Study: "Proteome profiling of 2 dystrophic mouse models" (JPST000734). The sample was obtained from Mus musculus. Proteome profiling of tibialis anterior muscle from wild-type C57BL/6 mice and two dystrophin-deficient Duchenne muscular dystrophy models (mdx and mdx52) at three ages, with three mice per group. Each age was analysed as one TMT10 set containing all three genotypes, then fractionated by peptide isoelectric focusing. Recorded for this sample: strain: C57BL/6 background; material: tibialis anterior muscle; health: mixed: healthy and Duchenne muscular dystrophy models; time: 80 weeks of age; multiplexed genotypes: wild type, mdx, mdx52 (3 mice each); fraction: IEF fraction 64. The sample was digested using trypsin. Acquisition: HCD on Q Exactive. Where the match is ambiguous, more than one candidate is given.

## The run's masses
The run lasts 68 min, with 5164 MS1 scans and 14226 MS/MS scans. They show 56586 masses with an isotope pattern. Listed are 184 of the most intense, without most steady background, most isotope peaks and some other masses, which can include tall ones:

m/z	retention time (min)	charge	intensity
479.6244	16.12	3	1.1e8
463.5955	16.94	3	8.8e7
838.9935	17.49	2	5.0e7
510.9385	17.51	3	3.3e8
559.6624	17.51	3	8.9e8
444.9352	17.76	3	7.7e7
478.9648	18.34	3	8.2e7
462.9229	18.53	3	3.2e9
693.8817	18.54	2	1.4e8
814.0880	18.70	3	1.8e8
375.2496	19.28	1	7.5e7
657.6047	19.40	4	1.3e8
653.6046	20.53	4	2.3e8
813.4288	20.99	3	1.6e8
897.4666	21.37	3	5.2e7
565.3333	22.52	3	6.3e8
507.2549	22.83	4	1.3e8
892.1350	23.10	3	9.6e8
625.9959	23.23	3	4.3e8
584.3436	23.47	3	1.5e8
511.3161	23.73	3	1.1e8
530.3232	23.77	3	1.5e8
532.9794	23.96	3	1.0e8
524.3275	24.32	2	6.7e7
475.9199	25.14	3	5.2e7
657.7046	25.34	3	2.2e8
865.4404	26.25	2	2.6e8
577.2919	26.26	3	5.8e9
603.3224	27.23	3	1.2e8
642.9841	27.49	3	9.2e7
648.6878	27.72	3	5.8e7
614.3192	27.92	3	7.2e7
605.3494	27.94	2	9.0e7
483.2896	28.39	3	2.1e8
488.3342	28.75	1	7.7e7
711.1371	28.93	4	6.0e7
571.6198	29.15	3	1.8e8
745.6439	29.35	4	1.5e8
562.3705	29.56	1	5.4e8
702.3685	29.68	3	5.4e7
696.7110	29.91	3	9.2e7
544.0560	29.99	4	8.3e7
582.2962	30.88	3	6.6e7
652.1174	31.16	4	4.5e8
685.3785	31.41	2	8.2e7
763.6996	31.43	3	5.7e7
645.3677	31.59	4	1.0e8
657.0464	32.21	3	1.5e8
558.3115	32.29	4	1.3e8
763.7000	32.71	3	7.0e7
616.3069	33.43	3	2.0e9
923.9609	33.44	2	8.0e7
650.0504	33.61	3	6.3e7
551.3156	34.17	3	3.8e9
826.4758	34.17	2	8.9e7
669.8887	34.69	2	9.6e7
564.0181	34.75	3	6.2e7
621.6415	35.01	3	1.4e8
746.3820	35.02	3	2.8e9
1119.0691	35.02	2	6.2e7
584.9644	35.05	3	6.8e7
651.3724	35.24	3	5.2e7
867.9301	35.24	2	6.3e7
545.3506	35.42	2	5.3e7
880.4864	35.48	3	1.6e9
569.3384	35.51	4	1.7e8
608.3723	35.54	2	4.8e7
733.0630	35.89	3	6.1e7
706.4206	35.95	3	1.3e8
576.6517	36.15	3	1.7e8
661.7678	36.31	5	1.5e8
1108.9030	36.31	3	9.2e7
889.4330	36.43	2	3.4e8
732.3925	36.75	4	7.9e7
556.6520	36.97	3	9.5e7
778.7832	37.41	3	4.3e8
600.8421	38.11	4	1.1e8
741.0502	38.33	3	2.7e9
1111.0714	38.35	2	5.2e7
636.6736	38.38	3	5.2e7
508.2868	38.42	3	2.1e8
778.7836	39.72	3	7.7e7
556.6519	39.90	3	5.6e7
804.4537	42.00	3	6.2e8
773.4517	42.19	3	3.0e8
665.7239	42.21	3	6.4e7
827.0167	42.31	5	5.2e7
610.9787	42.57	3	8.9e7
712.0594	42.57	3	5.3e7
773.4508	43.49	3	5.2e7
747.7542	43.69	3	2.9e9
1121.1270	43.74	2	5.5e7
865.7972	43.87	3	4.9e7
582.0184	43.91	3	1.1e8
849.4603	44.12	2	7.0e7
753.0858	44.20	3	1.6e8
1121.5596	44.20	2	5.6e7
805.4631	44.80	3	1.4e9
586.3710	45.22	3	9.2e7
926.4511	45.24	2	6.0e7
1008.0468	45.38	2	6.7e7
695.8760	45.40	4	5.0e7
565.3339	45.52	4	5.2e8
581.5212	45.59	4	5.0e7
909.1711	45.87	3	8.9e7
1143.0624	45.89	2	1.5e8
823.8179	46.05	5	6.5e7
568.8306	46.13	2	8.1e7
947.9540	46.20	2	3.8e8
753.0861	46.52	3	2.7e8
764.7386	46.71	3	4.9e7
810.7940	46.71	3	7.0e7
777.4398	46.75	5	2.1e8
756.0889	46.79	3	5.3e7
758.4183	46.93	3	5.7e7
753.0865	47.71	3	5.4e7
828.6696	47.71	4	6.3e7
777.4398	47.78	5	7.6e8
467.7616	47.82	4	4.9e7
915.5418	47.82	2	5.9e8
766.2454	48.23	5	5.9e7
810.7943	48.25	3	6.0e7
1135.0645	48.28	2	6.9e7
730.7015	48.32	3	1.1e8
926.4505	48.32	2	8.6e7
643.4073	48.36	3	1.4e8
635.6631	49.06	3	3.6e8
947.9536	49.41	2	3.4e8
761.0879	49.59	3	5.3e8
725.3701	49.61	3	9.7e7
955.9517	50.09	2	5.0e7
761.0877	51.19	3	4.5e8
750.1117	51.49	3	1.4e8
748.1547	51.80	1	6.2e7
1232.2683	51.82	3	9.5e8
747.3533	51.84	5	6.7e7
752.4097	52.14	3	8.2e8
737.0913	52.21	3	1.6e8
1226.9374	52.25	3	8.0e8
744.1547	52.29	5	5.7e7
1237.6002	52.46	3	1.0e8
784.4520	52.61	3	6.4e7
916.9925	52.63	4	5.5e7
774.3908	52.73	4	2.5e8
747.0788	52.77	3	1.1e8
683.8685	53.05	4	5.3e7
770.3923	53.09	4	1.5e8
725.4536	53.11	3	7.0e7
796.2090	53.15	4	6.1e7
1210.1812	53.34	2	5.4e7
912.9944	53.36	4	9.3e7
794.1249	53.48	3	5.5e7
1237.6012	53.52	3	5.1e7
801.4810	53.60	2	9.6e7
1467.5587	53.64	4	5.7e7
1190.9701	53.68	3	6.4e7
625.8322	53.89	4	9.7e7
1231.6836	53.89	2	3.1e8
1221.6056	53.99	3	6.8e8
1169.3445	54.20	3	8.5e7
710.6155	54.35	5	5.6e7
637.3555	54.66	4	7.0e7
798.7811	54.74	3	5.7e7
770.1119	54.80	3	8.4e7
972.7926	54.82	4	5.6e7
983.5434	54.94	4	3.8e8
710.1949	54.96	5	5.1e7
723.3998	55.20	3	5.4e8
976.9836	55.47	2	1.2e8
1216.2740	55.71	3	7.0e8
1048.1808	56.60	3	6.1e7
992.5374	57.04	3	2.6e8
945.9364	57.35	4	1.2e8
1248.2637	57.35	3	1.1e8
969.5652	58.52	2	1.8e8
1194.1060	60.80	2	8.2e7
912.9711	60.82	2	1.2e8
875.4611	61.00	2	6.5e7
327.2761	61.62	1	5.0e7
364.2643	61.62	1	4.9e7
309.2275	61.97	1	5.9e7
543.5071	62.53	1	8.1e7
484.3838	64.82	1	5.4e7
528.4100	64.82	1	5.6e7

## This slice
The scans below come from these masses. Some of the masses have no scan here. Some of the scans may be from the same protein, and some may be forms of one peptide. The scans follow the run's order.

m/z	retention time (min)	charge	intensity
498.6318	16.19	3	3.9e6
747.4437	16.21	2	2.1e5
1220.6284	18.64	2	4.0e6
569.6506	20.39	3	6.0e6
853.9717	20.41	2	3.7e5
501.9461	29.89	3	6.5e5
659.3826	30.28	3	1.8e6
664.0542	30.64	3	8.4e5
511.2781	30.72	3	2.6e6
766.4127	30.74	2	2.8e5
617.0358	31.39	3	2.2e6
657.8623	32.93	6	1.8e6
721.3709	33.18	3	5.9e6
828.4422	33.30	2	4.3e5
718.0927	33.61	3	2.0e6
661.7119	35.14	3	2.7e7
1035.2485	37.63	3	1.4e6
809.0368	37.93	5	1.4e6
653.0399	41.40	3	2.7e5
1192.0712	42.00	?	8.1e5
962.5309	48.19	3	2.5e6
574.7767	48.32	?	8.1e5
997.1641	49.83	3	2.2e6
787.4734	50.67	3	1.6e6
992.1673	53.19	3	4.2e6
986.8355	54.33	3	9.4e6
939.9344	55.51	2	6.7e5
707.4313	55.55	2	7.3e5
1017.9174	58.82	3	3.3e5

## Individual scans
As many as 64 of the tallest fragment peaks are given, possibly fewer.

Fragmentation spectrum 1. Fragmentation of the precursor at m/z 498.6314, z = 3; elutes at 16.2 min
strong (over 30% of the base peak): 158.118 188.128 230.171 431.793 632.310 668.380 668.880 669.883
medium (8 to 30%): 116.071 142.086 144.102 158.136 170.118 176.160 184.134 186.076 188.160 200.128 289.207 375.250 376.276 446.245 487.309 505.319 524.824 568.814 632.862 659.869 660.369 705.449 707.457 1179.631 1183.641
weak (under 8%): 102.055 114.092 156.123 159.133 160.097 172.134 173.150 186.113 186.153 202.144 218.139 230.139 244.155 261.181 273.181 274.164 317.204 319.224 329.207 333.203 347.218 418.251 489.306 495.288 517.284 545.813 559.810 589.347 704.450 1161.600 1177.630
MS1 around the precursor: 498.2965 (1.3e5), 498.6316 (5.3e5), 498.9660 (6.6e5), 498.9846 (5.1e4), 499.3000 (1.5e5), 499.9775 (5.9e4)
Identified fragments: 376.276 (y1 +K[TMT6plex]); 505.319 (y2 +E); 431.793 (y3 2+ +K[TMT6plex]); 489.306 (y4 2+ +D); 524.824 (y5 2+ +A); 589.347 (y6 2+ +E); 317.204 (b1 +[TMT6plex]-S); 446.245 (b2 +E); 517.284 (b3 +A); 632.310 (b4 +D); 495.288 (b5 2+ +K[TMT6plex]); 559.810 (b6 2+ +E); 487.309 (y2-H2O); 244.155 (y2-H2O 2+); 289.207 (a1); 418.251 (a2); 102.055 (immonium E); 230.171 (whole tag)
Leading candidate: [TMT6plex]-SEADK[TMT6plex]EK[TMT6plex], 99%
From: Reticulophagy regulator 1 (Retreg1, Q8VE91)

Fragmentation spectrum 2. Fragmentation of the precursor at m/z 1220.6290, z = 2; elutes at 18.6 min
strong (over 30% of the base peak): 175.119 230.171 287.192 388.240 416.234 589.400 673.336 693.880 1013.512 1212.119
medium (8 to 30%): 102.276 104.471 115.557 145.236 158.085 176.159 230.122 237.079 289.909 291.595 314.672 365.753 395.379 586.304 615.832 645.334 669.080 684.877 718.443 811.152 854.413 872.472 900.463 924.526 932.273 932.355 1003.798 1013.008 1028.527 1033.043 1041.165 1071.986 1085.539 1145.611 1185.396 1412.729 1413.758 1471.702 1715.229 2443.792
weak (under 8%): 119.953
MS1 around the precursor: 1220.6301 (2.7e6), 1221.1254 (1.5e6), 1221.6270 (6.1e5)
Identified fragments: 175.119 (y1 +R); 589.400 (y3 +GK[TMT6plex]); 718.443 (y4 +E); 1145.611 (y9); 1412.729 (y12 +GPP[Oxidation]); 1013.008 (y19 2+); 287.192 (b1 +[TMT6plex]-G); 416.234 (b2 +E); 586.304 (b4 +P[Oxidation]G); 673.336 (b5 +S); 900.463 (b8 +VGA); 1028.527 (b9 +Q); 1085.539 (b10 +G); 388.240 (a2); 872.472 (a8); 1212.119 (parent-NH3 2+); 230.171 (whole tag)
Leading candidate: [TMT6plex]-GEP[Oxidation]GSVGAQGPP[Oxidation]GPSGEEGK[TMT6plex]R, 70% / none of these, 30%
From: Collagen alpha-2(I) chain (Col1a2, Q01149), if the peptide is right

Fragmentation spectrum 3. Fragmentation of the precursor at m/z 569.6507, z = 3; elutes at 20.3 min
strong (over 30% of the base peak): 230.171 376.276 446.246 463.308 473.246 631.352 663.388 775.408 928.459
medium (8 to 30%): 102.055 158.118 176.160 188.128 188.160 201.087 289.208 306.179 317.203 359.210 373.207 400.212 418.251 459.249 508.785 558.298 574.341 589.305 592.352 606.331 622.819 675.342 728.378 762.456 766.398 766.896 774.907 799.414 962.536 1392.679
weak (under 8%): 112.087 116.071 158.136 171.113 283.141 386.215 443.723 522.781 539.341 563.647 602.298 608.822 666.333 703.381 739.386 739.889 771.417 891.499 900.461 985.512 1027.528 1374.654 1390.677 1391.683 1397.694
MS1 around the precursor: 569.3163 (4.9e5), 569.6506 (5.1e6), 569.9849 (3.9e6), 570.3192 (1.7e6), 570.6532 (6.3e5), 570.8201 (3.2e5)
Identified fragments: 376.276 (y1 +K[TMT6plex]); 463.308 (y2 +S); 592.352 (y3 +E); 663.388 (y4 +A); 762.456 (y5 +V); 891.499 (y6 +E); 962.536 (y7 +A); 631.352 (y9 2+ +E[Methyl]R); 317.203 (b1 +[TMT6plex]-S); 446.246 (b2 +E); 589.305 (b3 +E[Methyl]); 373.207 (b4 2+ +R); 473.246 (b6 2+ +AE); 522.781 (b7 2+ +V); 558.298 (b8 2+ +A); 622.819 (b9 2+ +E); 666.333 (b10 2+ +S); 574.341 (y3-H2O); 728.378 (b4-NH3); 799.414 (b5-NH3); 400.212 (b5-NH3 2+); 928.459 (b6-NH3); 1027.528 (b7-NH3); 289.208 (a1); 418.251 (a2); 563.647 (parent-H2O 3+); 171.113 (internal VA); 201.087 (internal AE); 102.055 (immonium E); 112.087 (immonium R-NH3); 230.171 (whole tag)
Leading candidate: [TMT6plex]-SEE[Methyl]RAEVAESK[TMT6plex], 85% / none of these, 15%
From: Tropomyosin beta chain (Tpm2, P58774)

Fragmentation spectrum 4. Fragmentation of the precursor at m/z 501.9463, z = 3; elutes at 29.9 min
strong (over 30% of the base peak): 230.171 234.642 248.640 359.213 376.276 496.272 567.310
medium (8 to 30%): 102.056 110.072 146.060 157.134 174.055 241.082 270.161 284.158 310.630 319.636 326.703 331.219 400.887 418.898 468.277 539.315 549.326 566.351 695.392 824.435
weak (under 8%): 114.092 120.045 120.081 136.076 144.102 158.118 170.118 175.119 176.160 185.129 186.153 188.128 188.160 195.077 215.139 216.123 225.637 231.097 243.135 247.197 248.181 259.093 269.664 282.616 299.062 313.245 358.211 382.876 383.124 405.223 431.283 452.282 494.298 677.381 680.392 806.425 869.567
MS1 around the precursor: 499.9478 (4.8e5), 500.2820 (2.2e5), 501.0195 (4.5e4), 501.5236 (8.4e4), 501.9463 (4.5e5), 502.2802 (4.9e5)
Identified fragments: 376.276 (y1 +K[TMT6plex]); 566.351 (y2 +W[Trp->Kynurenin]); 695.392 (y3 +E); 824.435 (y4 +E); 359.213 (b1 +[TMT6plex]-E); 496.272 (b2 +H); 248.640 (b2 2+); 567.310 (b3 +A); 284.158 (b3 2+); 680.392 (b4 +I); 405.223 (b5 2+ +E); 549.326 (y2-NH3); 677.381 (y3-H2O); 806.425 (y4-H2O); 331.219 (a1); 468.277 (a2); 539.315 (a3); 157.134 (internal AI-CO); 185.129 (internal AI); 215.139 (internal IE-CO); 231.097 (internal EE-CO); 241.082 (internal EE-H2O); 243.135 (internal IE); 259.093 (internal EE); 102.056 (immonium E); 110.072 (immonium H); 230.171 (whole tag)
Leading candidate: [TMT6plex]-EHAIEEW[Trp->Kynurenin]K[TMT6plex], 90%
From: Mitogen-activated protein kinase 9 (Mapk9, Q9WTU6)

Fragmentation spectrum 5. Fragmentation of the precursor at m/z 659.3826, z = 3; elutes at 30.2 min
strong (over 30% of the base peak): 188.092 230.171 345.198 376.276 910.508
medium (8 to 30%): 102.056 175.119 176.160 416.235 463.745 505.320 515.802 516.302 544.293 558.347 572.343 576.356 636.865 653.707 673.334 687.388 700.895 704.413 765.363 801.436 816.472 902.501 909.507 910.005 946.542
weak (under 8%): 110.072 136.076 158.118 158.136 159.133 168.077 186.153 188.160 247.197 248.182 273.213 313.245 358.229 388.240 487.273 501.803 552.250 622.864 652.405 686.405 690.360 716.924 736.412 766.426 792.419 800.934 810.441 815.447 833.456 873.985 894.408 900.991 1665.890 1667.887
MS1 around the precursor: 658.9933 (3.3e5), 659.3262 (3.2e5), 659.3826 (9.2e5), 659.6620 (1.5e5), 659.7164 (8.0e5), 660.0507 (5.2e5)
Identified fragments: 376.276 (y1 +K[TMT6plex]); 505.320 (y2 +E); 576.356 (y3 +A); 704.413 (y4 +Q); 833.456 (y5 +E); 946.542 (y6 +L); 652.405 (y7 2+ +K[TMT6plex]); 716.924 (y8 2+ +E); 816.472 (y10 2+ +AQ); 345.198 (b1 +[TMT6plex]-D); 416.235 (b2 +A); 544.293 (b3 +Q); 673.334 (b4 +E); 515.802 (b5 2+ +K[TMT6plex]); 572.343 (b6 2+ +L); 636.865 (b7 2+ +E); 700.895 (b8 2+ +Q); 736.412 (b9 2+ +A); 800.934 (b10 2+ +E); 558.347 (y3-H2O); 686.405 (y4-H2O); 687.388 (y4-NH3); 815.447 (y5-H2O); 792.419 (b10-NH3 2+); 388.240 (a2); 516.302 (a3); 653.707 (parent-NH3 3+); 102.056 (immonium E); 230.171 (whole tag); 801.436 (b10 2+ isotope)
Leading candidate: [TMT6plex]-DAQEK[TMT6plex]LEQAEK[TMT6plex], 99%
From: Tropomyosin beta chain (Tpm2, P58774)

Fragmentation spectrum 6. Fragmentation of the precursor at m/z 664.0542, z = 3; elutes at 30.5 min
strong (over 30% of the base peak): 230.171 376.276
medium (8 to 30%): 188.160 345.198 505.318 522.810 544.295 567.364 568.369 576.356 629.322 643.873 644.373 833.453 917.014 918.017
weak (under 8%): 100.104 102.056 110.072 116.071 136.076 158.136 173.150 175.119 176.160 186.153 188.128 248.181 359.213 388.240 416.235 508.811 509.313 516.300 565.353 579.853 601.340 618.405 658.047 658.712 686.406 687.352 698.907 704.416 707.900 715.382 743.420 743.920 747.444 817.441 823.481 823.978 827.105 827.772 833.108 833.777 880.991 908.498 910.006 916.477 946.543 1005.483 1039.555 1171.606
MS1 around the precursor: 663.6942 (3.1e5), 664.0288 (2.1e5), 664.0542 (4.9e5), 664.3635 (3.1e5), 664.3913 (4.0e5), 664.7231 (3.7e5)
Against scan 5, the neutral mass is about 14.01 Da heavier. The peaks in common include that scan's b2, b3, y1, y2, y3, y4, y5 and y6. Shifted by that mass, divided by the ion's charge: scan 5's b4 to 687.352, b5 2+ to 522.810, b7 2+ to 643.873, b8 2+ to 707.900, b9 2+ to 743.420.
Identified fragments: 376.276 (y1 +K[TMT6plex]); 505.318 (y2 +E); 576.356 (y3 +A); 704.416 (y4 +Q); 833.453 (y5 +E); 946.543 (y6 +L); 823.481 (y10 2+); 345.198 (b1 +[TMT6plex]-D); 416.235 (b2 +A); 544.295 (b3 +Q); 687.352 (b4 +E[Methyl]); 522.810 (b5 2+ +K[TMT6plex]); 643.873 (b7 2+ +LE); 707.900 (b8 2+ +Q); 743.420 (b9 2+ +A); 686.406 (y4-H2O); 388.240 (a2); 516.300 (a3); 658.047 (parent-H2O 3+); 102.056 (immonium E); 230.171 (whole tag); 644.373 (b7 2+ isotope); 743.920 (b9 2+ isotope); 823.978 (y10 2+ isotope)
Leading candidate: [TMT6plex]-DAQE[Methyl]K[TMT6plex]LEQAEK[TMT6plex], 90%
From: Tropomyosin beta chain (Tpm2, P58774)

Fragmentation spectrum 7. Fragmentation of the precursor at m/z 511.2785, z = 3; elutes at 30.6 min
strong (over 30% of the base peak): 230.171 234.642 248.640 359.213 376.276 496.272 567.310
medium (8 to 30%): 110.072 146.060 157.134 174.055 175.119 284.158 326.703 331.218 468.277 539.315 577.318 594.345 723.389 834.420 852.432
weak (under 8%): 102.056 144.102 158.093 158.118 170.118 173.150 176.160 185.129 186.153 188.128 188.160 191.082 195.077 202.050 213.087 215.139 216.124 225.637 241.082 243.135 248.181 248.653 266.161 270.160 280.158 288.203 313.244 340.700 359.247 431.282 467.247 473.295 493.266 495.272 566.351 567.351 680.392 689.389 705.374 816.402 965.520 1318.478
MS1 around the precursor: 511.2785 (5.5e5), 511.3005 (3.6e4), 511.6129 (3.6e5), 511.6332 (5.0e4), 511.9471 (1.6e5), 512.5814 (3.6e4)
Against scan 4, this peptide measures about 28.00 Da heavier. Recurring here: that scan's b1, b2, b2 2+, b3, b3 2+, b4 and y1. Shifted by that mass: scan 4's y2 to 594.345, y3 to 723.389, y4 to 852.432.
Identified fragments: 376.276 (y1 +K[TMT6plex]); 594.345 (y2 +W[Dioxidation]); 723.389 (y3 +E); 852.432 (y4 +E); 965.520 (y5 +I); 359.213 (b1 +[TMT6plex]-E); 496.272 (b2 +H); 248.640 (b2 2+); 567.310 (b3 +A); 284.158 (b3 2+); 680.392 (b4 +I); 340.700 (b4 2+); 359.247 (y1-NH3); 577.318 (y2-NH3); 705.374 (y3-H2O); 834.420 (y4-H2O); 331.218 (a1); 468.277 (a2); 539.315 (a3); 157.134 (internal AI-CO); 185.129 (internal AI); 215.139 (internal IE-CO); 243.135 (internal IE); 102.056 (immonium E); 110.072 (immonium H); 230.171 (whole tag)
Leading candidate: [TMT6plex]-EHAIEEW[Dioxidation]K[TMT6plex], 90%
From: Mitogen-activated protein kinase 9 (Mapk9, Q9WTU6)

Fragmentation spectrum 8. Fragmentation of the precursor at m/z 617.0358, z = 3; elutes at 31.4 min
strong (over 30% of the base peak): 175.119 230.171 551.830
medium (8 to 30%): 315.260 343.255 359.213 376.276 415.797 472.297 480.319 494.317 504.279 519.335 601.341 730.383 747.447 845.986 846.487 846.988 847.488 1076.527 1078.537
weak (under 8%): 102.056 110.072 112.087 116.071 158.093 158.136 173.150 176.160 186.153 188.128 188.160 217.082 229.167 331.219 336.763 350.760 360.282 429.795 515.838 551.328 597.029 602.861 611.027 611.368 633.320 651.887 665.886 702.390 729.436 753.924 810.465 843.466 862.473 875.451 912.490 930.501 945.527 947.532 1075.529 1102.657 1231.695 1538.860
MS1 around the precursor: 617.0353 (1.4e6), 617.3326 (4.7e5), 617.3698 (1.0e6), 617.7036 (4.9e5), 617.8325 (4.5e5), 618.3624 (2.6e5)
Identified fragments: 376.276 (y1 +K[TMT6plex]); 519.335 (y2 +E[Methyl]); 747.447 (y4 +EV); 862.473 (y5 +D); 753.924 (y9 2+); 343.255 (b1 +[TMT6plex]-L); 350.760 (b2 2+ +K[TMT6plex]); 429.795 (b4 2+ +GT); 494.317 (b5 2+ +E); 1102.657 (b6 +D); 551.830 (b6 2+); 1231.695 (b7 +E); 665.886 (b8 2+ +V); 729.436 (y4-H2O); 1075.529 (y7-NH3); 315.260 (a1); 611.027 (parent-H2O 3+); 102.056 (immonium E); 230.171 (whole tag)
Leading candidate: [TMT6plex]-LK[TMT6plex]GTEDEVE[Methyl]K[TMT6plex], 90%
From: Tropomyosin beta chain (Tpm2, P58774)

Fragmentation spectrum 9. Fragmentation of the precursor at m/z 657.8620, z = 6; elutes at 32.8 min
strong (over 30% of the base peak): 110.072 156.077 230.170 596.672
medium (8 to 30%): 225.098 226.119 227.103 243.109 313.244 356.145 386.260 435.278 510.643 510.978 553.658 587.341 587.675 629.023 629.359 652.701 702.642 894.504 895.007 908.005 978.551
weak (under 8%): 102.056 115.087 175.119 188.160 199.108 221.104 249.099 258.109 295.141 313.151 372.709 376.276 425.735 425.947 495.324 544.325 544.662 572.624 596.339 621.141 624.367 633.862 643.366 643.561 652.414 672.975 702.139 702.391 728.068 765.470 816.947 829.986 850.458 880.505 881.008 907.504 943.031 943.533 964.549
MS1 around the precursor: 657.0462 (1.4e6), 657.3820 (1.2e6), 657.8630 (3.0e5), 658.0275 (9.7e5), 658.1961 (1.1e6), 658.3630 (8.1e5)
Identified fragments: 156.077 (y1 +H); 243.109 (y2 +S); 652.414 (b5 2+); 435.278 (b5 3+); 510.643 (b7 3+ +PE); 829.986 (b8 2+ +E); 553.658 (b8 3+); 894.504 (b9 2+ +E); 596.672 (b9 3+); 943.031 (b10 2+ +P); 629.023 (b10 3+); 978.551 (b11 2+ +A); 652.701 (b11 3+); 728.068 (b13 3+ +PE); 225.098 (y2-H2O); 199.108 (internal PE-CO); 226.119 (internal PQ); 227.103 (internal PE); 258.109 (internal QE); 295.141 (internal PQS-H2O); 313.151 (internal PQS); 356.145 (internal PEE); 495.324 (internal HK[TMT6plex]); 624.367 (internal EHK[TMT6plex]); 850.458 (internal PEEHK[TMT6plex]); 102.056 (immonium E); 110.072 (immonium H); 230.170 (whole tag); 510.978 (b7 3+ isotope); 629.359 (b10 3+ isotope); 895.007 (b9 2+ isotope); 943.533 (b10 2+ isotope)
Leading candidate: [TMT6plex]-K[TMT6plex]TEEK[TMT6plex]PEEEPAPEEHK[TMT6plex]PQSLQELVSH, 85% / none of these, 15%
From: Ryanodine receptor 1 (Ryr1, E9PZQ0)

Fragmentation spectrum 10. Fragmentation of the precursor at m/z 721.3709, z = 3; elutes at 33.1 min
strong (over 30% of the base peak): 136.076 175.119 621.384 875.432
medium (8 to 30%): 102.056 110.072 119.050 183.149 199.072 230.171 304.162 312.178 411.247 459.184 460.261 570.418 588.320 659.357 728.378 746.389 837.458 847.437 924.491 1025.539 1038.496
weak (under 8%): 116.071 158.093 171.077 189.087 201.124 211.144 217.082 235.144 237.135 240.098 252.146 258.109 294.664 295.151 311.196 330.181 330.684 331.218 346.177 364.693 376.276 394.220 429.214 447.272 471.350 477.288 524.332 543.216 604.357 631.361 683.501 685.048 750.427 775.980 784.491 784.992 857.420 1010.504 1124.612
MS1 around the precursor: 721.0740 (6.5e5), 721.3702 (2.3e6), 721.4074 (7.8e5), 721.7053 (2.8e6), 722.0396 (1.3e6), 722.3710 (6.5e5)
Identified fragments: 175.119 (y1 +R); 312.178 (y2 +H); 411.247 (y3 +V); 524.332 (y4 +I); 621.384 (y5 +P); 311.196 (y5 2+); 750.427 (y6 +E); 837.458 (y7 +S); 924.491 (y8 +S); 1025.539 (y9 +T); 1124.612 (y10 +V); 331.218 (b1 +[TMT6plex]-T); 460.261 (b2 +E); 588.320 (b3 +Q); 659.357 (b4 +A); 746.389 (b5 +S); 875.432 (b6 +E); 1038.496 (b7 +Y); 158.093 (y1-NH3); 295.151 (y2-NH3); 394.220 (y3-NH3); 604.357 (y5-NH3); 728.378 (b5-H2O); 857.420 (b6-H2O); 631.361 (a4); 847.437 (a6); 1010.504 (a7); 171.077 (internal TS-H2O); 183.149 (internal PI-CO); 189.087 (internal TS); 199.072 (internal SE-H2O); 201.124 (internal VT); 211.144 (internal PI); 217.082 (internal SE); 237.135 (internal VH); 240.098 (internal EQ-H2O); 258.109 (internal EQ); 447.272 (internal PIVH); 102.056 (immonium E); 110.072 (immonium H); 136.076 (immonium Y); 230.171 (whole tag)
Leading candidate: [TMT6plex]-TEQASEYVTSSEPIVHR, 99%
From: Cardiomyopathy-associated protein 5 (Cmya5, Q70KF4)

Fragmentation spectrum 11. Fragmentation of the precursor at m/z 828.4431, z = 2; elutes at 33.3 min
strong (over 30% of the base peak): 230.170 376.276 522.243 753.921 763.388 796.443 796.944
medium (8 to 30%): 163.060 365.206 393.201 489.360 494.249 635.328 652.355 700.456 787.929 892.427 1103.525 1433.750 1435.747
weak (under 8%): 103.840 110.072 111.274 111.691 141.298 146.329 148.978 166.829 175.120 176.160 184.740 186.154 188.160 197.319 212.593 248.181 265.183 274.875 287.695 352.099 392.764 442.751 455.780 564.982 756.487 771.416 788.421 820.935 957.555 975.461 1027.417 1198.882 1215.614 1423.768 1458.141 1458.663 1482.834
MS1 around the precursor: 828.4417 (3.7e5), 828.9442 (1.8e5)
Identified fragments: 376.276 (y1 +K[TMT6plex]); 489.360 (y2 +L); 393.201 (b1 +[TMT6plex]-M[Dioxidation]); 522.243 (b2 +E); 635.328 (b3 +L); 763.388 (b4 +Q); 892.427 (b5 +E); 700.456 (y4-CH4SO); 957.555 (y6-CH4SO); 975.461 (b6-CH4SO); 1103.525 (b7-CH4SO); 365.206 (a1); 494.249 (a2); 796.443 (parent-CH4SO 2+); 230.170 (whole tag); 796.944 (parent-CH4SO 2+ isotope)
Leading candidate: [TMT6plex]-M[Dioxidation]ELQEM[Oxidation]QLK[TMT6plex], 90%
From: Tropomyosin beta chain (Tpm2, P58774)

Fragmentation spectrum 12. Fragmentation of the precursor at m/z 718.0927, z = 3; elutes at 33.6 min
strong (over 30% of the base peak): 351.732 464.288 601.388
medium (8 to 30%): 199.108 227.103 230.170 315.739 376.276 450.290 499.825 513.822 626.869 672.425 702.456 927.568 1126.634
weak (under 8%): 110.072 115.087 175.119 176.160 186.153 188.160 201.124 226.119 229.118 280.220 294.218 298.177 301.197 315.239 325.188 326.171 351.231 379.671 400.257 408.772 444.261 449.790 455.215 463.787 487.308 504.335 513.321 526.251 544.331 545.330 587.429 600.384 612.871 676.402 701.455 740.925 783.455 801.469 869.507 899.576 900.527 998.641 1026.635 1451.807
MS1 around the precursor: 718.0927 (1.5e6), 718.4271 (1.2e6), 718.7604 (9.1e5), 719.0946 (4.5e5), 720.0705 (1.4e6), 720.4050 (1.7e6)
Identified fragments: 376.276 (y1 +K[TMT6plex]); 504.335 (y2 +Q); 601.388 (y3 +P); 301.197 (y3 2+); 672.425 (y4 +A); 801.469 (y5 +E); 1126.634 (y8 +PEV); 587.429 (b1 +[TMT6plex]-K[TMT6plex]); 294.218 (b1 2+); 702.456 (b2 +D); 351.732 (b2 2+); 400.257 (b3 2+ +P); 927.568 (b4 +Q); 464.288 (b4 2+); 1026.635 (b5 +V); 513.822 (b5 2+); 626.869 (b7 2+ +PE); 676.402 (b8 2+ +V); 740.925 (b9 2+ +E); 487.308 (y2-NH3); 783.455 (y5-H2O); 899.576 (a4); 998.641 (a5); 199.108 (internal PE-CO); 201.124 (internal EV-CO); 226.119 (internal PQ); 227.103 (internal PE); 229.118 (internal EV); 325.188 (internal PQV); 326.171 (internal VPE); 455.215 (internal PEVE); 526.251 (internal PEVEA); 230.170 (whole tag)
Leading candidate: [TMT6plex]-K[TMT6plex]DPQVPEVEAPQK[TMT6plex], 99%
From: Microtubule-associated protein (Map4, A0A0G2JFH2)

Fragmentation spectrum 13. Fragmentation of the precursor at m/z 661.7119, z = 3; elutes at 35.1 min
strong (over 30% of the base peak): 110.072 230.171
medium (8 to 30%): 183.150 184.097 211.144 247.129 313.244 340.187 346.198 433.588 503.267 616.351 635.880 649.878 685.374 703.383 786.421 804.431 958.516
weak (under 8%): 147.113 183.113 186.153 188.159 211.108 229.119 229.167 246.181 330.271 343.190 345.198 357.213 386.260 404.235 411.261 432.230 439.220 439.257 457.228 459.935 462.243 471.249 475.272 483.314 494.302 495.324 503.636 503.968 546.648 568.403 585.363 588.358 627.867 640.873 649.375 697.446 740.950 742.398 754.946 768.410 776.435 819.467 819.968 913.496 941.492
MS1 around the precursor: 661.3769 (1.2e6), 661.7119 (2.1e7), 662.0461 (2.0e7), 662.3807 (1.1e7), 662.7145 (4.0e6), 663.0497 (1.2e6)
Identified fragments: 640.873 (y8 2+); 819.968 (y12 2+); 345.198 (b1 +[TMT6plex]-D); 432.230 (b2 +S); 503.267 (b3 +A); 616.351 (b4 +L); 703.383 (b5 +S); 804.431 (b6 +T); 941.492 (b7 +H); 471.249 (b7 2+); 685.374 (b5-H2O); 786.421 (b6-H2O); 462.243 (b7-H2O 2+); 404.235 (a2); 475.272 (a3); 588.358 (a4); 776.435 (a6); 913.496 (a7); 340.187 (internal PIE); 439.257 (internal K[Succinyl]PI); 110.072 (immonium H); 230.171 (whole tag)
Leading candidate: [TMT6plex]-DSALSTHK[Succinyl]PIEVK[TMT6plex], 80% / none of these, 20%
From: Isoform 2 of LIM domain-binding protein 3 (Ldb3, Q9JKS4-2) (or a close relative), if the peptide is right

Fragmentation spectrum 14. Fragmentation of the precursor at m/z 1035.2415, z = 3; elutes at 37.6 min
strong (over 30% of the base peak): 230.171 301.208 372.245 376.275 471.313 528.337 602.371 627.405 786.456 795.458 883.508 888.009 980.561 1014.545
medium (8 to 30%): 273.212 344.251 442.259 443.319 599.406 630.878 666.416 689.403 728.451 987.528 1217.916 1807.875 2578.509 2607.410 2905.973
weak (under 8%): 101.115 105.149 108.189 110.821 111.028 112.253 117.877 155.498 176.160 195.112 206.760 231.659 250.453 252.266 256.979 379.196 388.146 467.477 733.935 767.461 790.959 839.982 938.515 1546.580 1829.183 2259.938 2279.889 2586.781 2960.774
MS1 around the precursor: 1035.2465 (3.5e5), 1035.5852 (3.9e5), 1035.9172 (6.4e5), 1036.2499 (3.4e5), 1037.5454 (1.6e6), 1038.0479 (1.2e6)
Identified fragments: 376.275 (y1 +K[TMT6plex]); 602.371 (y3 +PE); 689.403 (y4 +S); 786.456 (y5 +P); 883.508 (y6 +P); 442.259 (y6 2+); 980.561 (y7 +P); 733.935 (y9 2+ +K[TMT6plex]E); 790.959 (y10 2+ +N); 888.009 (y12 2+ +PP); 301.208 (b1 +[TMT6plex]-A); 372.245 (b2 +A); 471.313 (b3 +V); 528.337 (b4 +G); 627.405 (b5 +V); 728.451 (b6 +T); 1014.545 (b9 +GND); 767.461 (b7-H2O); 273.212 (a1); 344.251 (a2); 443.319 (a3); 599.406 (a5); 195.112 (internal PP); 379.196 (internal PPPS); 388.146 (internal TGND); 666.416 (internal PPNK[TMT6plex]); 795.458 (internal PPNK[TMT6plex]E); 230.171 (whole tag)
Leading candidate: [TMT6plex]-AAVGVTGNDITTPPNK[TMT6plex]EPPPSPEK[TMT6plex], 90%
From: Microtubule-associated protein (Map4, A0A0G2JFH2)

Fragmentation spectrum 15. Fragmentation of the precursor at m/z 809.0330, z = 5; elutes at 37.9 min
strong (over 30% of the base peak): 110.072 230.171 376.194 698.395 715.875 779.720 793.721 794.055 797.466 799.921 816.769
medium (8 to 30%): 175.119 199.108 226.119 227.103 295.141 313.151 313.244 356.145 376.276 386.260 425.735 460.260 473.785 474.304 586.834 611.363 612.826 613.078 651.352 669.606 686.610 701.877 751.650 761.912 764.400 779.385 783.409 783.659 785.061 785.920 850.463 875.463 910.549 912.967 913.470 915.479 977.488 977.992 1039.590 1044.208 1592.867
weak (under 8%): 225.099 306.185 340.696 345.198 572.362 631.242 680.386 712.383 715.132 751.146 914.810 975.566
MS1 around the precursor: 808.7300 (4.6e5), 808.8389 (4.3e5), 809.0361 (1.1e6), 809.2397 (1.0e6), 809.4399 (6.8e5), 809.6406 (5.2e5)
Identified fragments: 175.119 (y1 +R); 474.304 (y4 +TVV); 611.363 (y5 +H); 306.185 (y5 2+); 698.395 (y6 +S); 797.466 (y7 +V); 910.549 (y8 +L); 1039.590 (y9 +E); 1592.867 (y14); 975.566 (y15 2+ +K[TMT6plex]); 460.260 (b2 +[TMT6plex]-TE); 473.785 (b4 2+ +EK[TMT6plex]); 586.834 (b6 2+ +PE); 651.352 (b7 2+ +E); 715.875 (b8 2+ +E); 764.400 (b9 2+ +P); 799.921 (b10 2+ +A); 912.967 (b12 2+ +PE); 977.488 (b13 2+ +E); 816.769 (b15 3+ +HK[TMT6plex]); 1044.208 (b21 3+); 680.386 (y6-H2O); 340.696 (y6-H2O 2+); 199.108 (internal PE-CO); 225.099 (internal SH); 226.119 (internal PQ); 227.103 (internal PE); 295.141 (internal PQS-H2O); 313.151 (internal PQS); 356.145 (internal PEE); 850.463 (internal PEEHK[TMT6plex]); 110.072 (immonium H); 230.171 (whole tag); 913.470 (b12 2+ isotope); 977.992 (b13 2+ isotope)
Leading candidate: [TMT6plex]-TEEK[TMT6plex]PEEEPAPEEHK[TMT6plex]PQSLQELVSHTVVR with an M+1 precursor, 80% / none of these, 20%
From: Ryanodine receptor 1 (Ryr1, E9PZQ0), if the peptide is right

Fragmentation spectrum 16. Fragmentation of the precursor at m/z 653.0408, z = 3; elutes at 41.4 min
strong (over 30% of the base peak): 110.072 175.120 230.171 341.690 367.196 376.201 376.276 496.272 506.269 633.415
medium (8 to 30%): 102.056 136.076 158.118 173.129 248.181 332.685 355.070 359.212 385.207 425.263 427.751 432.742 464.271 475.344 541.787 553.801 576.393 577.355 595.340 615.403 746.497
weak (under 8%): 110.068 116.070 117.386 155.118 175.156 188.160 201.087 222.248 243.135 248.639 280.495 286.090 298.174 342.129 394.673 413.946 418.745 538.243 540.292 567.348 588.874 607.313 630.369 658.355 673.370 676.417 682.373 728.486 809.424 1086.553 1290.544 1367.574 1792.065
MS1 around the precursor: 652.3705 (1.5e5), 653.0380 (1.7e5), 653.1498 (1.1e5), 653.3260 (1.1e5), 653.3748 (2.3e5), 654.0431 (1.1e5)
Identified fragments: 376.276 (y1 +K[TMT6plex]); 475.344 (y2 +V); 576.393 (y3 +T); 633.415 (y4 +G); 746.497 (y5 +L); 359.212 (b1 +[TMT6plex]-E); 496.272 (b2 +H); 248.639 (b2 2+); 595.340 (b3 +V); 298.174 (b3 2+); 682.373 (b4 +S); 341.690 (b4 2+); 385.207 (b5 2+ +S); 506.269 (b7 2+ +LE); 541.787 (b8 2+ +A); 615.403 (y4-H2O); 728.486 (y5-H2O); 673.370 (y11-NH3 2+); 332.685 (b4-H2O 2+); 376.201 (b5-H2O 2+); 432.742 (b6-H2O 2+); 567.348 (a3); 201.087 (internal EA); 243.135 (internal LE); 102.056 (immonium E); 110.072 (immonium H); 230.171 (whole tag)
Leading candidate: [TMT6plex]-EHVSSLEAELGTVK[TMT6plex], 99%
From: Golgin subfamily A member 4 (Golga4, Q91VW5)

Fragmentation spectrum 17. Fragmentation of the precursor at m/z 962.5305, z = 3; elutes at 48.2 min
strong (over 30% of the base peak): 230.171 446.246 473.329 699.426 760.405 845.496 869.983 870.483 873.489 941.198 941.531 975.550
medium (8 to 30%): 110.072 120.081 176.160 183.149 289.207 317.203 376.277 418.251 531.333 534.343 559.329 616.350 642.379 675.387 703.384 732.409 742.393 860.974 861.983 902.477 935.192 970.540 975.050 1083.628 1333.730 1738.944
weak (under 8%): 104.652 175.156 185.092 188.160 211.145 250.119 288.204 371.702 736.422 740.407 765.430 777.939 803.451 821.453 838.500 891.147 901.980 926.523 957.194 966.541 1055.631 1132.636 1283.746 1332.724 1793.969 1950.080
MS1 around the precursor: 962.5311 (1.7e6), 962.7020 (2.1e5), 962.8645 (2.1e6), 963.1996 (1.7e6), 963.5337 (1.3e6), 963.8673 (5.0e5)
Identified fragments: 376.277 (y1 +K[TMT6plex]); 473.329 (y2 +P); 699.426 (y4 +PE); 534.343 (y7 2+ +VLR); 1283.746 (y9 +SE); 642.379 (y9 2+); 736.422 (y11 2+ +ST); 901.980 (y14 2+ +PSM[Oxidation]); 317.203 (b1 +[TMT6plex]-S); 446.246 (b2 +E); 559.329 (b3 +L); 616.350 (b4 +G); 703.384 (b5 +S); 760.405 (b6 +G); 873.489 (b7 +L); 970.540 (b8 +P); 1083.628 (b9 +L); 838.500 (y5-NH3); 869.983 (y14-CH4SO 2+); 742.393 (b6-H2O); 289.207 (a1); 418.251 (a2); 531.333 (a3); 675.387 (a5); 732.409 (a6); 845.496 (a7); 1055.631 (a9); 941.198 (parent-CH4SO 3+); 183.149 (internal LP-CO); 185.092 (internal PS); 211.145 (internal LP); 230.171 (whole tag); 870.483 (y14-CH4SO 2+ isotope); 902.477 (y14 2+ isotope); 941.531 (parent-CH4SO 3+ isotope)
Leading candidate: [TMT6plex]-SELGSGLPLPSM[Oxidation]STSEVLRPEPK[TMT6plex], 99%
From: a variant or close relative of Cardiomyopathy-associated protein 5 (Cmya5, Q70KF4)

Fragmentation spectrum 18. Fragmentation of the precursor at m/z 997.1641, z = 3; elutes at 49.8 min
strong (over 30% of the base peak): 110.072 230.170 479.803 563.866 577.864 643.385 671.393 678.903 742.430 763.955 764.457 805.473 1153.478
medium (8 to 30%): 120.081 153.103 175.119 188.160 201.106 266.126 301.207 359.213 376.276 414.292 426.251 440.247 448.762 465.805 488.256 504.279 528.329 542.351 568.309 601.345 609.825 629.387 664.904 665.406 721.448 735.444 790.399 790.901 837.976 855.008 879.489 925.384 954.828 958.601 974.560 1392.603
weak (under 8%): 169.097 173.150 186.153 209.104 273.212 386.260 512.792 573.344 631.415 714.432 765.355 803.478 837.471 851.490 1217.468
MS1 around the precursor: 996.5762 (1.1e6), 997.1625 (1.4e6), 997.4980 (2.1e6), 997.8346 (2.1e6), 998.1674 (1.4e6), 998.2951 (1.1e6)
Identified fragments: 175.119 (y1 +R); 1217.468 (y9); 359.213 (b1 +[TMT6plex]-E); 488.256 (b2 +E); 601.345 (b3 +I); 958.601 (b4 +K[TMT6plex]); 479.803 (b4 2+); 528.329 (b5 2+ +P); 577.864 (b6 2+ +V); 643.385 (b7 2+ +M); 678.903 (b8 2+ +A); 735.444 (b9 2+ +L); 763.955 (b10 2+ +G); 837.471 (b11 2+ +M[Oxidation]); 765.355 (y6-CH4SO); 925.384 (y7-CH4SO); 1153.478 (y9-CH4SO); 573.344 (a3); 230.170 (whole tag); 764.457 (b10 2+ isotope); 837.976 (b11 2+ isotope)
Leading candidate: [TMT6plex]-EEIK[TMT6plex]PVMALGM[Oxidation]VPMC[Carbamidomethyl]SYQM[Oxidation]ER, 50% / [TMT6plex]-EEIK[TMT6plex]PVMALGM[Oxidation]VPM[Oxidation]C[Carbamidomethyl]SYQMER, 50%
These differ only in where the modification sits.
From: Carnitine O-palmitoyltransferase 1, muscle isoform (Cpt1b, Q924X2)

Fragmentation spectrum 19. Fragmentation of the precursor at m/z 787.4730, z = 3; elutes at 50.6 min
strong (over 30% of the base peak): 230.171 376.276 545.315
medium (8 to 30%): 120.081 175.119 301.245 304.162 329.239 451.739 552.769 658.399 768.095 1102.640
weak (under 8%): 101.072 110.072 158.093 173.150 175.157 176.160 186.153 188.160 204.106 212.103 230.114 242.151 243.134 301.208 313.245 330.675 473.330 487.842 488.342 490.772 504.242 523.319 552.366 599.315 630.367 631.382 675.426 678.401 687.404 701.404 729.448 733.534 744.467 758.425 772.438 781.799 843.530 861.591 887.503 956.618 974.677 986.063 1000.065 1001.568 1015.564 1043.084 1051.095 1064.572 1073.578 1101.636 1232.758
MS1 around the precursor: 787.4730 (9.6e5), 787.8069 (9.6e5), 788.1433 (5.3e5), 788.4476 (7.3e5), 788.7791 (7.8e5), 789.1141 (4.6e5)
Identified fragments: 376.276 (y1 +K[TMT6plex]); 733.534 (y2 +K[TMT6plex]); 861.591 (y3 +Q); 974.677 (y4 +L); 487.842 (y4 2+); 552.366 (y5 2+ +E); 1232.758 (y6 +E); 329.239 (b1 +[TMT6plex]-V); 545.315 (b3 +TD); 658.399 (b4 +L); 887.503 (b6 +QT); 1015.564 (b7 +Q); 301.245 (a1); 781.799 (parent-NH3 3+); 101.072 (immonium Q); 230.171 (whole tag)
Leading candidate: [TMT6plex]-VTDLQTQLEELQK[TMT6plex]K[TMT6plex], 99%
From: Golgin subfamily A member 4 (Golga4, Q91VW5)

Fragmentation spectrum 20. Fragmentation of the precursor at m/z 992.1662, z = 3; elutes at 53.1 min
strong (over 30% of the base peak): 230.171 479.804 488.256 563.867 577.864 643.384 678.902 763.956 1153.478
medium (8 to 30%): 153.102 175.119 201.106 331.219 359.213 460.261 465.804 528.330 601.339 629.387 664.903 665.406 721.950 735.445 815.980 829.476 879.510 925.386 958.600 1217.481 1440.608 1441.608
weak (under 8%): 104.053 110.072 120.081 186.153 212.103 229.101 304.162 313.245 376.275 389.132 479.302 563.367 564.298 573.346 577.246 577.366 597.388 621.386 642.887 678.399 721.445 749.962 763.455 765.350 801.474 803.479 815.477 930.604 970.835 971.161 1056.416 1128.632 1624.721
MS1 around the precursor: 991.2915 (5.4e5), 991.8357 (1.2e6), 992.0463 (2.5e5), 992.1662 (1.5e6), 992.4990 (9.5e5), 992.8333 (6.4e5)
Identified fragments: 175.119 (y1 +R); 304.162 (y2 +E); 1217.481 (y9); 359.213 (b1 +[TMT6plex]-E); 488.256 (b2 +E); 601.339 (b3 +I); 958.600 (b4 +K[TMT6plex]); 479.804 (b4 2+); 528.330 (b5 2+ +P); 577.864 (b6 2+ +V); 643.384 (b7 2+ +M); 678.902 (b8 2+ +A); 735.445 (b9 2+ +L); 763.956 (b10 2+ +G); 829.476 (b11 2+ +M); 1153.478 (y9-CH4SO); 1440.608 (y12-CH4SO); 1624.721 (y14-CH4SO); 331.219 (a1); 460.261 (a2); 573.346 (a3); 930.604 (a4); 104.053 (immonium M); 230.171 (whole tag); 1441.608 (y12-CH4SO isotope)
Leading candidate: [TMT6plex]-EEIK[TMT6plex]PVMALGMVPM[Oxidation]C[Carbamidomethyl]SYQMER with an M+1 precursor, 60% / [TMT6plex]-EEIK[TMT6plex]PVMALGMVPMC[Carbamidomethyl]SYQM[Oxidation]ER with an M+1 precursor, 35%
These differ only in where the modification sits.
From: Carnitine O-palmitoyltransferase 1, muscle isoform (Cpt1b, Q924X2)

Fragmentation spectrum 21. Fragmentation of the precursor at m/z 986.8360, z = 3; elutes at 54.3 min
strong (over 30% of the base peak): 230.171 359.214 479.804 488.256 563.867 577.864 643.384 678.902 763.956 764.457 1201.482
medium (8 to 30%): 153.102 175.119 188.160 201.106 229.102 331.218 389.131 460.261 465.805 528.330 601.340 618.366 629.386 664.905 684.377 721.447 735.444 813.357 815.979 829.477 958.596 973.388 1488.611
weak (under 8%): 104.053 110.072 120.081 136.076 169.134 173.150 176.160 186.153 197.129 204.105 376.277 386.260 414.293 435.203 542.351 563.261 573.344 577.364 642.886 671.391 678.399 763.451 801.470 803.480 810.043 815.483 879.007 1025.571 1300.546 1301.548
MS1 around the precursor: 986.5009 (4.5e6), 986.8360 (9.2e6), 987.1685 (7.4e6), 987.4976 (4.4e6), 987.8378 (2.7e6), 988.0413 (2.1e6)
Identified fragments: 175.119 (y1 +R); 435.203 (y3 +ME); 563.261 (y4 +Q); 813.357 (y6 +SY); 973.388 (y7 +C[Carbamidomethyl]); 1201.482 (y9 +PM); 1300.546 (y10 +V); 1488.611 (y12 +GM); 359.214 (b1 +[TMT6plex]-E); 488.256 (b2 +E); 601.340 (b3 +I); 958.596 (b4 +K[TMT6plex]); 479.804 (b4 2+); 528.330 (b5 2+ +P); 577.864 (b6 2+ +V); 643.384 (b7 2+ +M); 678.902 (b8 2+ +A); 735.444 (b9 2+ +L); 763.956 (b10 2+ +G); 829.477 (b11 2+ +M); 879.007 (b12 2+ +V); 331.218 (a1); 460.261 (a2); 573.344 (a3); 169.134 (internal PV-CO); 197.129 (internal PV); 201.106 (internal PM-CO); 229.102 (internal PM); 389.131 (internal PMC[Carbamidomethyl]); 104.053 (immonium M); 136.076 (immonium Y); 230.171 (whole tag); 764.457 (b10 2+ isotope); 1301.548 (y10 isotope)
Leading candidate: [TMT6plex]-EEIK[TMT6plex]PVMALGMVPMC[Carbamidomethyl]SYQMER with an M+1 precursor, 99%
From: Carnitine O-palmitoyltransferase 1, muscle isoform (Cpt1b, Q924X2)

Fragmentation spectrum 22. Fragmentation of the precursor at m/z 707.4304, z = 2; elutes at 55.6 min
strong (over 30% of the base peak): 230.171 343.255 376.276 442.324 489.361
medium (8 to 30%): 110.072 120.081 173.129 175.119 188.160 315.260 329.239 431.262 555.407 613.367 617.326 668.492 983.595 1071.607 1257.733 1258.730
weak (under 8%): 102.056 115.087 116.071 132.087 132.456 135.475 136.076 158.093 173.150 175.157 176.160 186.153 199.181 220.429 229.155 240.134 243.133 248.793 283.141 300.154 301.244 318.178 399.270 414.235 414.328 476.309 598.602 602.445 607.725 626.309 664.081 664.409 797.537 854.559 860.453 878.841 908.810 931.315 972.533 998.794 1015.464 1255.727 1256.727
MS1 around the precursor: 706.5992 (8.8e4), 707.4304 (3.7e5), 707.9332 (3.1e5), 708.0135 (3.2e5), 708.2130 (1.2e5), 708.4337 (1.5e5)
Identified fragments: 175.119 (y1 +R); 318.178 (y2 +E[Methyl]); 431.262 (y3 +L); 617.326 (y5 +GE); 972.533 (y8 +ILE); 1071.607 (y9 +V); 343.255 (b1 +[TMT6plex]-L); 442.324 (b2 +V); 555.407 (b3 +I); 668.492 (b4 +L); 797.537 (b5 +E); 854.559 (b6 +G); 983.595 (b7 +E); 158.093 (y1-NH3); 414.235 (y3-NH3); 315.260 (a1); 414.328 (a2); 300.154 (internal LEG); 102.056 (immonium E); 230.171 (whole tag)
Leading candidate: [TMT6plex]-LVILEGELE[Methyl]R, 90%
From: Tropomyosin beta chain (Tpm2, P58774)

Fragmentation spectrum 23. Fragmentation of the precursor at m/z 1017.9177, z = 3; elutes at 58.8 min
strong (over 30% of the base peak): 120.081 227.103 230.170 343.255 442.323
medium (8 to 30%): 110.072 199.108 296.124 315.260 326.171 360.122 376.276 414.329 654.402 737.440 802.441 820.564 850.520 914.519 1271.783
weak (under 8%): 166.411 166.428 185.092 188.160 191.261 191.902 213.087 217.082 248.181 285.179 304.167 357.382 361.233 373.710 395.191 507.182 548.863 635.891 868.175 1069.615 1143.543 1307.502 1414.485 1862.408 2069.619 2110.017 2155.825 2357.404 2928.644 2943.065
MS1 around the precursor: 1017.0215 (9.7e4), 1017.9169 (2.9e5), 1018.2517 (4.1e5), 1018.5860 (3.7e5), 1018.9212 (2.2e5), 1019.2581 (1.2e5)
Identified fragments: 376.276 (y1 +K[TMT6plex]); 820.564 (y3 +SK[TMT6plex]); 548.863 (y5 2+ +YL); 635.891 (y7 2+ +SS); 1069.615 (y15 2+); 343.255 (b1 +[TMT6plex]-L); 442.323 (b2 +V); 654.402 (b4 +PD); 914.519 (b6 +M[Oxidation]I); 737.440 (b5-CH4SO); 850.520 (b6-CH4SO); 315.260 (a1); 414.329 (a2); 185.092 (internal PD-CO); 199.108 (internal PE-CO); 213.087 (internal PD); 217.082 (internal SE); 227.103 (internal PE); 326.171 (internal PEV); 360.122 (internal PDM[Oxidation]); 230.170 (whole tag)
Leading candidate: [TMT6plex]-LVPDM[Oxidation]IPEVVSEQVSSYLSK[TMT6plex]K[TMT6plex], 90%
From: Cytosolic non-specific dipeptidase (Cndp2, Q9D1A2)

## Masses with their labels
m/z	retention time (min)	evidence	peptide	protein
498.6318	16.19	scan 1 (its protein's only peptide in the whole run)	[TMT6plex]-SEADK[TMT6plex]EK[TMT6plex]	Retreg1 (rests on one peptide)
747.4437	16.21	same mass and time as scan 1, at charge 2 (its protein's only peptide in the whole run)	[TMT6plex]-SEADK[TMT6plex]EK[TMT6plex]	Retreg1 (rests on one peptide)
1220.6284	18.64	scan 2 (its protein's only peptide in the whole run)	[TMT6plex]-GEP[Oxidation]GSVGAQGPP[Oxidation]GPSGEEGK[TMT6plex]R (uncertain)	Col1a2, if the peptide is right (rests on one peptide)
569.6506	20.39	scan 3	[TMT6plex]-SEE[Methyl]RAEVAESK[TMT6plex]	Tpm2
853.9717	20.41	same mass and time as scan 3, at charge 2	[TMT6plex]-SEE[Methyl]RAEVAESK[TMT6plex]	Tpm2
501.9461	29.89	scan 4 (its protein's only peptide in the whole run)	[TMT6plex]-EHAIEEW[Trp->Kynurenin]K[TMT6plex]	Mapk9 (rests on one peptide)
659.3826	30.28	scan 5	[TMT6plex]-DAQEK[TMT6plex]LEQAEK[TMT6plex]	Tpm2
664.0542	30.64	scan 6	[TMT6plex]-DAQE[Methyl]K[TMT6plex]LEQAEK[TMT6plex]	Tpm2
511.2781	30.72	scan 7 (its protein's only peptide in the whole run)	[TMT6plex]-EHAIEEW[Dioxidation]K[TMT6plex]	Mapk9 (rests on one peptide)
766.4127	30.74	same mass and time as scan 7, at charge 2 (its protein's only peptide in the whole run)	[TMT6plex]-EHAIEEW[Dioxidation]K[TMT6plex]	Mapk9 (rests on one peptide)
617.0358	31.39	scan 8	[TMT6plex]-LK[TMT6plex]GTEDEVE[Methyl]K[TMT6plex]	Tpm2
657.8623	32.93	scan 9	[TMT6plex]-K[TMT6plex]TEEK[TMT6plex]PEEEPAPEEHK[TMT6plex]PQSLQELVSH	Ryr1
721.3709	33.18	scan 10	[TMT6plex]-TEQASEYVTSSEPIVHR	Cmya5
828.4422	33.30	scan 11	[TMT6plex]-M[Dioxidation]ELQEM[Oxidation]QLK[TMT6plex]	Tpm2
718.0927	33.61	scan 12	[TMT6plex]-K[TMT6plex]DPQVPEVEAPQK[TMT6plex]	Map4
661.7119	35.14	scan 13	[TMT6plex]-DSALSTHK[Succinyl]PIEVK[TMT6plex] (uncertain)	Ldb3 (or a close relative), if the peptide is right
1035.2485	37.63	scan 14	[TMT6plex]-AAVGVTGNDITTPPNK[TMT6plex]EPPPSPEK[TMT6plex]	Map4
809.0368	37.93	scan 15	[TMT6plex]-TEEK[TMT6plex]PEEEPAPEEHK[TMT6plex]PQSLQELVSHTVVR with an M+1 precursor (uncertain)	Ryr1, if the peptide is right
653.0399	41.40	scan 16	[TMT6plex]-EHVSSLEAELGTVK[TMT6plex]	Golga4
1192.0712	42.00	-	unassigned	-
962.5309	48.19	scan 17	[TMT6plex]-SELGSGLPLPSM[Oxidation]STSEVLRPEPK[TMT6plex]	a variant or close relative of Cmya5
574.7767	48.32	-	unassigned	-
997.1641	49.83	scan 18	[TMT6plex]-EEIK[TMT6plex]PVMALGM[Oxidation]VPMC[Carbamidomethyl]SYQM[Oxidation]ER (site uncertain)	Cpt1b
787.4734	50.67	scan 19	[TMT6plex]-VTDLQTQLEELQK[TMT6plex]K[TMT6plex]	Golga4
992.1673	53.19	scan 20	[TMT6plex]-EEIK[TMT6plex]PVMALGMVPM[Oxidation]C[Carbamidomethyl]SYQMER with an M+1 precursor (site uncertain)	Cpt1b
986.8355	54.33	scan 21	[TMT6plex]-EEIK[TMT6plex]PVMALGMVPMC[Carbamidomethyl]SYQMER with an M+1 precursor	Cpt1b
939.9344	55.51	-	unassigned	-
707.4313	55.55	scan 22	[TMT6plex]-LVILEGELE[Methyl]R	Tpm2
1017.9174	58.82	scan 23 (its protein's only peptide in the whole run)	[TMT6plex]-LVPDM[Oxidation]IPEVVSEQVSSYLSK[TMT6plex]K[TMT6plex]	Cndp2 (rests on one peptide)

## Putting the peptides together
- Scans 3, 5, 6, 8, 11 and 22: 5 peptides of Tropomyosin beta chain (Tpm2, P58774). These scans cover residues 50-59, 66-76, 141-149 and 169-189 of its 284 residues.
- Scans 10 and 17: 2 peptides of Cardiomyopathy-associated protein 5 (Cmya5, Q70KF4) or of its close relatives.
- Scans 12 and 14: 2 peptides of Microtubule-associated protein (Map4, A0A0G2JFH2). These scans cover residues 1028-1040 and 1108-1131 of its 1441 residues.
- Scans 16 and 19: 2 peptides of Golgin subfamily A member 4 (Golga4, Q91VW5). These scans cover residues 1607-1620 and 2085-2098 of its 2238 residues.